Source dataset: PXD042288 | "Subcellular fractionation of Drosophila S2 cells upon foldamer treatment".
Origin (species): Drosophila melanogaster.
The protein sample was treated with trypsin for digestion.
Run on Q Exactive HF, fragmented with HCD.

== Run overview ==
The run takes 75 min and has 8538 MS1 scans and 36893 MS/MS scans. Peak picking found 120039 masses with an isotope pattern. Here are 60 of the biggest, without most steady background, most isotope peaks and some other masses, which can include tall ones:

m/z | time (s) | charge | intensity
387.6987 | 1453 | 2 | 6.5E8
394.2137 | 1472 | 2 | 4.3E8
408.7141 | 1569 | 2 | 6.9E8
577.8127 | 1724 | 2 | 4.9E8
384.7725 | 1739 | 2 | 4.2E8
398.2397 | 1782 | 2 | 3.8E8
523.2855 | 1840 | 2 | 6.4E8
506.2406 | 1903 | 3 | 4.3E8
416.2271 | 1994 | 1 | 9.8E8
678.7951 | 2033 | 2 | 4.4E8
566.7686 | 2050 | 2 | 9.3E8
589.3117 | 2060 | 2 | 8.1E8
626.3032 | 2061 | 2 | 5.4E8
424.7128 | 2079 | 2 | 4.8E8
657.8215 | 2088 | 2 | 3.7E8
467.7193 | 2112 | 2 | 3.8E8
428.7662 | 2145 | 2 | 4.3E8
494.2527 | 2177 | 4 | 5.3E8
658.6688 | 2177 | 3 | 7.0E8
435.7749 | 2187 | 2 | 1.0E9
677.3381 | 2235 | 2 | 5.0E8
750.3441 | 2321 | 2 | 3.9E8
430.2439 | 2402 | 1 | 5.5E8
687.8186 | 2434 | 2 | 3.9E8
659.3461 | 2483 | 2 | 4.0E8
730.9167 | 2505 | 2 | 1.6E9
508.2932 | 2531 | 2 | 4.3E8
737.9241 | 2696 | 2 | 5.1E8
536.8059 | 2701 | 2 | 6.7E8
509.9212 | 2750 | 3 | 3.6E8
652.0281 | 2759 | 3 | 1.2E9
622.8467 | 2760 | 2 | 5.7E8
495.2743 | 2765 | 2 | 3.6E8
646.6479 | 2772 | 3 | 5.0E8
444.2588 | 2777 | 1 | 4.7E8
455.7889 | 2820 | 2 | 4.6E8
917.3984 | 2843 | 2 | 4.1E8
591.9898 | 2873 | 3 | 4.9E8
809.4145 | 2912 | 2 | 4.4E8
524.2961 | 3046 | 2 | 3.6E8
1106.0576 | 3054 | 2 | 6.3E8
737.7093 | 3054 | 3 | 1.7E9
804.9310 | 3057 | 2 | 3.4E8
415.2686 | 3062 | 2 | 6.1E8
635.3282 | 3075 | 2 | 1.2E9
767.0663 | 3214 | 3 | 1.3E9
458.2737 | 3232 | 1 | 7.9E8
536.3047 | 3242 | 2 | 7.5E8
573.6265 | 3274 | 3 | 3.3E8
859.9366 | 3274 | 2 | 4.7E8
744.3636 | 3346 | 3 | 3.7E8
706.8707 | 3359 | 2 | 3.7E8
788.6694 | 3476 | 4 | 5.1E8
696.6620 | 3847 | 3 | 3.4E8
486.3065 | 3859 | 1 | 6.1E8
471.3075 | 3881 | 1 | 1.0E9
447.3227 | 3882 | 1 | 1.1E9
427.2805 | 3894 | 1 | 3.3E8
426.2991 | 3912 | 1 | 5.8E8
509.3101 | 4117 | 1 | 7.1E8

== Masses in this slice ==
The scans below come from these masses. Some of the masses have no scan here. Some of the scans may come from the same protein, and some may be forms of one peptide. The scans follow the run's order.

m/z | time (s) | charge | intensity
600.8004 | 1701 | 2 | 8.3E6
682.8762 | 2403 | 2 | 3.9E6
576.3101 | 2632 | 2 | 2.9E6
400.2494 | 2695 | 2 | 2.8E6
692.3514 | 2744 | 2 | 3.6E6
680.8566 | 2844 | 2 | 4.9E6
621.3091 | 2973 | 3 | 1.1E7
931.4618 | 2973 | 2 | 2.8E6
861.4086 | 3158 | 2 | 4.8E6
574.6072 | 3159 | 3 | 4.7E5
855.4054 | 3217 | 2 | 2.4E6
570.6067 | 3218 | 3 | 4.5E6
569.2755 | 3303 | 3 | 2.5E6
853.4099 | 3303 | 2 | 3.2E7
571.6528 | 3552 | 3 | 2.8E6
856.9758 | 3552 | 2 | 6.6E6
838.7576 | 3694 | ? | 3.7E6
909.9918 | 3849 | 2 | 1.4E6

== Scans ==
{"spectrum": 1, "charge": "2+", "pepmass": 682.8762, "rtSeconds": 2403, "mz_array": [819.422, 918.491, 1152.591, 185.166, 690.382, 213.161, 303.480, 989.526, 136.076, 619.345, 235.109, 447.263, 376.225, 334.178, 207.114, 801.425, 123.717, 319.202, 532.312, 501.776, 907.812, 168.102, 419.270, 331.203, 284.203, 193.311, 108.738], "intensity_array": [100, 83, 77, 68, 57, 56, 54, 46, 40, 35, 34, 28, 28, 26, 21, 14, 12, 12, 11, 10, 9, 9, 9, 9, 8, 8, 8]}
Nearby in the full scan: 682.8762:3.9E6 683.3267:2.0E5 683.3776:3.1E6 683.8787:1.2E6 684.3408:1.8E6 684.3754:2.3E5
Peak assignments:
136.076 → immonium Y
185.166 → a2
207.114 → internal-YA-CO
213.161 → b2
235.109 → internal-YA
319.202 → y3
334.178 → internal-VYA
376.225 → b3
419.270 → a4
447.263 → b4
532.312 → y5
619.345 → y6
690.382 → y7
819.422 → y8
918.491 → y9
989.526 → y10
1152.591 → y11
Best candidate: LVYAVEASNVATK (99%)

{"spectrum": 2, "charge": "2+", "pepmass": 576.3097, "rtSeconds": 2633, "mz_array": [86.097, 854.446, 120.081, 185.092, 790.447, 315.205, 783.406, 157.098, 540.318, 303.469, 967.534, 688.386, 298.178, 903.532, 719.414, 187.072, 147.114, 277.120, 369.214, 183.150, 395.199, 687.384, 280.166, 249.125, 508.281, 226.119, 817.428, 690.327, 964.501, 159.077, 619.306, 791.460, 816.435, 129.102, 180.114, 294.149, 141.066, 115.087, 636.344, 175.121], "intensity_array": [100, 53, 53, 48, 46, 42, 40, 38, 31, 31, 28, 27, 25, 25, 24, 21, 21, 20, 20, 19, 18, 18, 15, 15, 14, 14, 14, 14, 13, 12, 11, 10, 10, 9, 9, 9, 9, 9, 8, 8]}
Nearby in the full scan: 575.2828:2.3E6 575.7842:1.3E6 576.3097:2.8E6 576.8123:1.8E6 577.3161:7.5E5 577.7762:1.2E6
Peak assignments:
86.097 → immonium L/I
120.081 → immonium F
129.102 → y1-H2O
147.114 → y1
157.098 → a2
185.092 → b2
277.120 → y2-NH3
280.166 → b3-H2O
294.149 → y2
298.178 → b3
369.214 → b4
395.199 → y3
508.281 → y4
619.306 → y5-NH3
636.344 → y5
719.414 → y6-CH4SO
783.406 → y6
790.447 → y7-CH4SO
854.446 → y7
903.532 → y8-CH4SO
967.534 → y8
Best candidate: SPIAFQITM(+15.99)K (99%)

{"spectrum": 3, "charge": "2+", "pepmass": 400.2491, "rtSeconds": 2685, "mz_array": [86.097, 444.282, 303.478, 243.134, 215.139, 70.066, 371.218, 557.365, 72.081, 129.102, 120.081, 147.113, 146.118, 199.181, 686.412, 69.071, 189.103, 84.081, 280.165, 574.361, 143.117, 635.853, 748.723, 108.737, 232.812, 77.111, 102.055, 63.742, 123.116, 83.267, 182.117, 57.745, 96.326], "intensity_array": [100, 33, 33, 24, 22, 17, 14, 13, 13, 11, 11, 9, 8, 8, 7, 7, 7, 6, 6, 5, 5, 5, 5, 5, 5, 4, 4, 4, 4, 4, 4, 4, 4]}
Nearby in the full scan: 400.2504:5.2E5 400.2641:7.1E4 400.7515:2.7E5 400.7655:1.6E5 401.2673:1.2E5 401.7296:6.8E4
Peak assignments:
70.066 → immonium P
84.081 → immonium K-NH3
86.097 → immonium L/I
102.055 → immonium E
129.102 → y1-H2O
147.113 → y1
215.139 → a2
243.134 → b2
444.282 → y4
557.365 → y5
686.412 → y6
Best candidate: IELSLPK (70%)

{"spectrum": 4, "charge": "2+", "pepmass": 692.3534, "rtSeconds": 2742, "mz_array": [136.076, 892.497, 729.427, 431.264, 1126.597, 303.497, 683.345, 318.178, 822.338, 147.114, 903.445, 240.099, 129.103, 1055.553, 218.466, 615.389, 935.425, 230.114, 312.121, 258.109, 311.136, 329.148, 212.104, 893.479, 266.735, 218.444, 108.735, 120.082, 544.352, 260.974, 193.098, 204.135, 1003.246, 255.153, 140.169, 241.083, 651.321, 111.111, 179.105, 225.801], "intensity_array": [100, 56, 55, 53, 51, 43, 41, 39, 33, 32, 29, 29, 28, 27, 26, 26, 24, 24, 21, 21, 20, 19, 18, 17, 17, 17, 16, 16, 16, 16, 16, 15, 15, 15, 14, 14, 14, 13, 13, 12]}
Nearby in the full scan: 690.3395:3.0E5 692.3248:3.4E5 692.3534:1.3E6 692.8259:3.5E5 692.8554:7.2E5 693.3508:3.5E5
Peak assignments:
129.103 → y1-H2O
136.076 → immonium Y
147.114 → y1
230.114 → a2
240.099 → b2-H2O
241.083 → b2-NH3
258.109 → b2
311.136 → b3-H2O
312.121 → b3-NH3
318.178 → y3
329.148 → b3
431.264 → y4
544.352 → y5
615.389 → y6
683.345 → prec-H2O 2+
729.427 → y7
822.338 → b7-H2O
892.497 → y8
935.425 → b8-H2O
1055.553 → y9
1126.597 → y10
Best candidate: QEAYYNAILGNK (90%)

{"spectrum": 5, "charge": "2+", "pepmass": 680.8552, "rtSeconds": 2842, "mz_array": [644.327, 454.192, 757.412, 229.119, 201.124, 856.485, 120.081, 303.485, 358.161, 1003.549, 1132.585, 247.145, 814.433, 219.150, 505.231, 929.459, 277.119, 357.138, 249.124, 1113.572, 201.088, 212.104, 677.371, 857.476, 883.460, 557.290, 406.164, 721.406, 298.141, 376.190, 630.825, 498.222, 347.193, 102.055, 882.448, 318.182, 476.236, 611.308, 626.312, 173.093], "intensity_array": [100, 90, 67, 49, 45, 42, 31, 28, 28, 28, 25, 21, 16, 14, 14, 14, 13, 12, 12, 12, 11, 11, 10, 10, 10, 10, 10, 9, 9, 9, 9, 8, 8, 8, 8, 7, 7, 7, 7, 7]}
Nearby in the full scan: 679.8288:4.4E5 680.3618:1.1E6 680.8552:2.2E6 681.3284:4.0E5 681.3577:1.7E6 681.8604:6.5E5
Peak assignments:
102.055 → immonium E
120.081 → immonium F
173.093 → internal-AE-CO
201.088 → internal-AE
201.124 → a2
219.150 → internal-FV-CO
229.119 → b2
247.145 → internal-FV
249.124 → internal-EF-CO
277.119 → internal-EF
298.141 → internal-PAE
347.193 → y3
358.161 → b3
376.190 → internal-EFV
406.164 → internal-EEF
476.236 → y4
498.222 → internal-PAEAE
505.231 → b4
626.312 → y6-H2O
644.327 → y6
757.412 → y7
814.433 → b7
856.485 → y8
1003.549 → y9
1132.585 → y10
Best candidate: VEEFVLPAEAEK (99%)

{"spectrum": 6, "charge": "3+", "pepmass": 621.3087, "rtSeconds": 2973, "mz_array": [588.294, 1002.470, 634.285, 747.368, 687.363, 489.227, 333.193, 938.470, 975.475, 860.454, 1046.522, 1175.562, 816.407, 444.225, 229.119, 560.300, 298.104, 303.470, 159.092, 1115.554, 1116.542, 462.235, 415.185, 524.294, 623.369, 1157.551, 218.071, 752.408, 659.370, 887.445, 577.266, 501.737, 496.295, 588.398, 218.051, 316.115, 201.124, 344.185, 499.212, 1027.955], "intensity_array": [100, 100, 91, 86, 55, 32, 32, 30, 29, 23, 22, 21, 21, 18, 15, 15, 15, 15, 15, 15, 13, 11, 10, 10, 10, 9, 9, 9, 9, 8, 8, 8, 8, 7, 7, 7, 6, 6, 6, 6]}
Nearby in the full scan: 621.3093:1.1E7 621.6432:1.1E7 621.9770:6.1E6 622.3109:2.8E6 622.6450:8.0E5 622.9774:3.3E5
Peak assignments:
159.092 → immonium W
201.124 → internal-VE-CO
229.119 → internal-VE
298.104 → internal-EAD-H2O
316.115 → internal-EAD
333.193 → y2
344.185 → b6 2+
415.185 → internal-VEAD
444.225 → b8 2+
462.235 → y3
489.227 → b4
501.737 → b9 2+
524.294 → b5-CH4SO
560.300 → a5
577.266 → y4
588.294 → b5
634.285 → y5
659.370 → a6
687.363 → b6
747.368 → y6
752.408 → b7-CH4SO
816.407 → b7
860.454 → y7
887.445 → b8
938.470 → b9-CH4SO
975.475 → y8
1002.470 → b9
1046.522 → y9
1115.554 → b10
1157.551 → y10-H2O
1175.562 → y10
Best candidate: RM(+15.99)GQVVEADILGDEWK (99%)

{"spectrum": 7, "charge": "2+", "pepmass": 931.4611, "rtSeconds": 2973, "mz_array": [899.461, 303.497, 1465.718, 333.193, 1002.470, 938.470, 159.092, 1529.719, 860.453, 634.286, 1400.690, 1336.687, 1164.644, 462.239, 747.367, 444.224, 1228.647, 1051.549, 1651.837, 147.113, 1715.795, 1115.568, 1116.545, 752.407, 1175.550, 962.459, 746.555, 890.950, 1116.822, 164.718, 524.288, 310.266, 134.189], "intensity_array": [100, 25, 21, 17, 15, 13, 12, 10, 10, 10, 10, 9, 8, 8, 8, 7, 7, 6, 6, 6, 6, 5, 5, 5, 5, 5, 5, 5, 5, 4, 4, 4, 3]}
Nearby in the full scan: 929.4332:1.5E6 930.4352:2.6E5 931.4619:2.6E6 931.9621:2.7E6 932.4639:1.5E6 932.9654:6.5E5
The same neutral mass as scan 6, at another charge and at about the same time. Shared peaks include scan 6's b9, b10, y2, y3, y5, y6, y7 and y10.
Peak assignments:
147.113 → y1
159.092 → immonium W
333.193 → y2
444.224 → b8 2+
462.239 → y3
634.286 → y5
747.367 → y6
752.407 → b7-CH4SO
860.453 → y7
899.461 → prec-CH4SO 2+
938.470 → b9-CH4SO
1002.470 → b9
1051.549 → b10-CH4SO
1115.568 → b10
1164.644 → b11-CH4SO
1175.550 → y10
1228.647 → b11
1336.687 → b13-CH4SO
1400.690 → b13
1529.719 → b14
1715.795 → b15
Best candidate: RM(+15.99)GQVVEADILGDEWK (99%)

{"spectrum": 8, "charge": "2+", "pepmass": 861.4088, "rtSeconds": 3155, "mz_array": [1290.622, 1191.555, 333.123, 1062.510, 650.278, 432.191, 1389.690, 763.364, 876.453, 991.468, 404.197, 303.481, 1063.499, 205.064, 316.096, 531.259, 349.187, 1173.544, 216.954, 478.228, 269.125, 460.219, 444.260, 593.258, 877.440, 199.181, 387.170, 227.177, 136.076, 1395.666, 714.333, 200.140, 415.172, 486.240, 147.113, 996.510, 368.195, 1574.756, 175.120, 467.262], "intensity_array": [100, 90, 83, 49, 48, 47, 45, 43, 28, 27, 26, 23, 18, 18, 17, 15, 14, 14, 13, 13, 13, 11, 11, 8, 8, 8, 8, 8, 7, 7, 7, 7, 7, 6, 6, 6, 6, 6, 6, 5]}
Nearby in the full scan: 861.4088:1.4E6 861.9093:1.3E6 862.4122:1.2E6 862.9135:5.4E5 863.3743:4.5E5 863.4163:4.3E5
Peak assignments:
147.113 → y1
199.181 → internal-IL-CO
205.064 → b2
227.177 → internal-IL
269.125 → b3-CH4SO
316.096 → b3-NH3
333.123 → b3
349.187 → y2
368.195 → b4-CH4SO
404.197 → a4
432.191 → b4
460.219 → y3-H2O
467.262 → b5-CH4SO
478.228 → y3
531.259 → b5
593.258 → y4
650.278 → y5
763.364 → y6
876.453 → y7
991.468 → y8
1062.510 → y9
1173.544 → y10-H2O
1191.555 → y10
1290.622 → y11
1389.690 → y12
1574.756 → y14
Best candidate: M(+15.99)GQVVEADILGDEW(+15.99)K (90%)

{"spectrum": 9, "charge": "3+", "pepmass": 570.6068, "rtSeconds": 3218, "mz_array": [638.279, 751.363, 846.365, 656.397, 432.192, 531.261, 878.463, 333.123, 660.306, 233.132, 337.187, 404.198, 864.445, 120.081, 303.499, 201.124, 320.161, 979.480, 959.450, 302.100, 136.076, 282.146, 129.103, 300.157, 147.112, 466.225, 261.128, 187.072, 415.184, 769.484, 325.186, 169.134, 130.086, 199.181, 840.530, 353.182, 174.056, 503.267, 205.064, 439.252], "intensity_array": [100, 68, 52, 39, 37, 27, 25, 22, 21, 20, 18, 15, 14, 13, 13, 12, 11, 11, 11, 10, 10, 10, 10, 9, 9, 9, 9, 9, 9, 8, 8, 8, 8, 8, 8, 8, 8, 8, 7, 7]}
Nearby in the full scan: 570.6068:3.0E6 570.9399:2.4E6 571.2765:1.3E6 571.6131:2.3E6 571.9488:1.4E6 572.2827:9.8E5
Relative to scan 8, this peptide measures about 12.00 Da lighter. The peaks in common include that scan's b2, b3, b4, b5 and y1. Shifted by that mass: scan 8's y2 to 337.187, y3 to 466.225, y5 to 638.279, y6 to 751.363, y7 to 864.445.
Peak assignments:
129.103 → y1-H2O
130.086 → y1-NH3
147.112 → y1
187.072 → internal-AD
205.064 → b2
282.146 → internal-VEA-H2O
300.157 → internal-VEA
302.100 → internal-GDE
320.161 → y2-NH3
333.123 → b3
337.187 → y2
404.198 → a4
415.184 → internal-VEAD
432.192 → b4
466.225 → y3
503.267 → a5
531.261 → b5
638.279 → y5
660.306 → b6
751.363 → y6
846.365 → b8
864.445 → y7
959.450 → b9
979.480 → y8
Best candidate: M(+15.99)GQVVEADILGDEW(+3.99)K (90%)

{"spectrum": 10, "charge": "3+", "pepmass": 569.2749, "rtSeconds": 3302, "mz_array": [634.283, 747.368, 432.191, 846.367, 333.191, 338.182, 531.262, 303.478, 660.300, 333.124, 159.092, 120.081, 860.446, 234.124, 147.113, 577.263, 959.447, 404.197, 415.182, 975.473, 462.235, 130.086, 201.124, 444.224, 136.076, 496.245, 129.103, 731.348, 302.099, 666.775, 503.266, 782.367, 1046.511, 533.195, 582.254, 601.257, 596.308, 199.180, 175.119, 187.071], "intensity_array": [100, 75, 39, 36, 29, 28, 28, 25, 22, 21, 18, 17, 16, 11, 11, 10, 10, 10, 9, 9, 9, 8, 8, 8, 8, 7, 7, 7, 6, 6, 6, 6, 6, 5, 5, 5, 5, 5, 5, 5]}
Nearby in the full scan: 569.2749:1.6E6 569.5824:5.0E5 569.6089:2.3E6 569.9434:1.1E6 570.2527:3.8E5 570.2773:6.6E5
Compared with scan 8, this peptide measures about 16.00 Da lighter. Shared peaks include that scan's b3, b4, b5 and y1. Moved by the same mass: that scan's y2 to 333.191, y3 to 462.235, y4 to 577.263, y5 to 634.283, y6 to 747.368.
Peak assignments:
129.103 → y1-H2O
130.086 → y1-NH3
147.113 → y1
159.092 → immonium W
187.071 → internal-AD
302.099 → internal-GDE
333.124 → b3
333.191 → y2
404.197 → a4
415.182 → internal-VEAD
432.191 → b4
444.224 → y3-H2O
462.235 → y3
503.266 → a5
531.262 → b5
577.263 → y4
596.308 → b6-CH4SO
634.283 → y5
660.300 → b6
731.348 → b7
747.368 → y6
782.367 → b8-CH4SO
846.367 → b8
860.446 → y7
959.447 → b9
975.473 → y8
1046.511 → y9
Best candidate: M(+15.99)GQVVEADILGDEWK (99%)

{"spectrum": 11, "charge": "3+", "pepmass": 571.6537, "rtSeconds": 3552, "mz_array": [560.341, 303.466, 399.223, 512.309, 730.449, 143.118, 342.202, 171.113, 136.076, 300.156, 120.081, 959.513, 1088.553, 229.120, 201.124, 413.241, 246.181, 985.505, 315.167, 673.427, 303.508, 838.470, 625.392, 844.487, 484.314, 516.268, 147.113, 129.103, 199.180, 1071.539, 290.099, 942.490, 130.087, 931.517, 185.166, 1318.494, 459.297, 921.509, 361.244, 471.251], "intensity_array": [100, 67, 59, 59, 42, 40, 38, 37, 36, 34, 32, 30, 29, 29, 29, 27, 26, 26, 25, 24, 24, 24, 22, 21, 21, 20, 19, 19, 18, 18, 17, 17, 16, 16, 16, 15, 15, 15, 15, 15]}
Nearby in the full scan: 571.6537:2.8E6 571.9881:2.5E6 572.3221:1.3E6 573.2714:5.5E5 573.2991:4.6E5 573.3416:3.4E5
Peak assignments:
129.103 → y1-H2O
130.087 → y1-NH3
143.118 → a2
147.113 → y1
171.113 → b2
201.124 → internal-LD-CO
229.120 → internal-LD
246.181 → y2
300.156 → internal-ALD
315.167 → internal-TNV
342.202 → internal-LDL
399.223 → b4
413.241 → internal-ALDL
459.297 → y4
471.251 → y9-H2O 2+
484.314 → a5
512.309 → b5
560.341 → y5
625.392 → b6
673.427 → y6
730.449 → y7
844.487 → y8
942.490 → y9-NH3
959.513 → y9
1071.539 → y10-NH3
1088.553 → y10
Best candidate: VALDLIEDNGLTNVVK (99%)

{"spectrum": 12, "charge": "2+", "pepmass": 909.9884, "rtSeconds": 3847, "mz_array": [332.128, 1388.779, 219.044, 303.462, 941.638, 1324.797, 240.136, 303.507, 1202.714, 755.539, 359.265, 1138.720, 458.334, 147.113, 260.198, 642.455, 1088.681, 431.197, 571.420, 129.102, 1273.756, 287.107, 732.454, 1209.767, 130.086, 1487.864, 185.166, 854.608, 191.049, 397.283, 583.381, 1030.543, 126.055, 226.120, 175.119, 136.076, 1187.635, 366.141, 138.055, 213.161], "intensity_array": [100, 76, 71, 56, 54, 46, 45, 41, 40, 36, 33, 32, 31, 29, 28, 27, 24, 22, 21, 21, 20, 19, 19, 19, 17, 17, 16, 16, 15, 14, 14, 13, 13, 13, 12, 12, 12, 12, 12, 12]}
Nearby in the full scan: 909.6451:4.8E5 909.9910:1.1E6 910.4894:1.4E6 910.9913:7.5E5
Peak assignments:
129.102 → y1-H2O
130.086 → y1-NH3
147.113 → y1
185.166 → internal-IV-CO
191.049 → a2
213.161 → internal-IV
219.044 → b2
260.198 → y2
332.128 → b3
359.265 → y3
397.283 → internal-VLAL
431.197 → b4
458.334 → y4
571.420 → y5
642.455 → y6
755.539 → y7
854.608 → y8
941.638 → y9
1088.681 → y10
1138.720 → y11-CH4SO
1202.714 → y11
1273.756 → y12
1388.779 → y13
1487.864 → y14
Best candidate: GC[+58.0055]IVDANM[+15.9949]SVLALVVLK (90%)

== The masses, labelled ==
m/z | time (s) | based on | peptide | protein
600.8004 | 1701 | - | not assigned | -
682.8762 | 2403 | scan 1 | LVYAVEASNVATK | Art8
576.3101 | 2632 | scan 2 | SPIAFQITM(+15.99)K | Art8
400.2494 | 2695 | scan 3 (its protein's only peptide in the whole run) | IELSLPK (uncertain) | CG6687 protein (A4VA01), if the peptide is right (rests on one peptide)
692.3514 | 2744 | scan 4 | QEAYYNAILGNK | Art8
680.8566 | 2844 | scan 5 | VEEFVLPAEAEK | Art8
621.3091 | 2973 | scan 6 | RM(+15.99)GQVVEADILGDEWK | RpS6
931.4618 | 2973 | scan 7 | RM(+15.99)GQVVEADILGDEWK | RpS6
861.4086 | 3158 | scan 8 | M(+15.99)GQVVEADILGDEW(+15.99)K | RpS6
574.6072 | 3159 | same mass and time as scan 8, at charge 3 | M(+15.99)GQVVEADILGDEW(+15.99)K | RpS6
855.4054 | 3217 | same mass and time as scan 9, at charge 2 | M(+15.99)GQVVEADILGDEW(+3.99)K | RpS6
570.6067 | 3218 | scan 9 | M(+15.99)GQVVEADILGDEW(+3.99)K | RpS6
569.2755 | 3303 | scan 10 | M(+15.99)GQVVEADILGDEWK | RpS6
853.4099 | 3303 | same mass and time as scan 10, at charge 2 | M(+15.99)GQVVEADILGDEWK | RpS6
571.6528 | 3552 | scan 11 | VALDLIEDNGLTNVVK | Art8
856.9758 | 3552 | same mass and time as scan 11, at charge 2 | VALDLIEDNGLTNVVK | Art8
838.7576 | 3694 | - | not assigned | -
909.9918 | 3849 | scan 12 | GC[+58.0055]IVDANM[+15.9949]SVLALVVLK | RpS6

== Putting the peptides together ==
- Scans 1, 2, 4, 5 and 11: 5 peptides of type I protein arginine methyltransferase (Art8, Q8SX32). These scans cover residues 25-36, 65-93, 99-110 and 285-294 of its 341 residues.
- Scans 6, 7, 8, 9, 10 and 12: 3 peptides of Small ribosomal subunit protein eS6 (RpS6, P29327). These scans cover residues 31-46 and 99-115 of its 248 residues.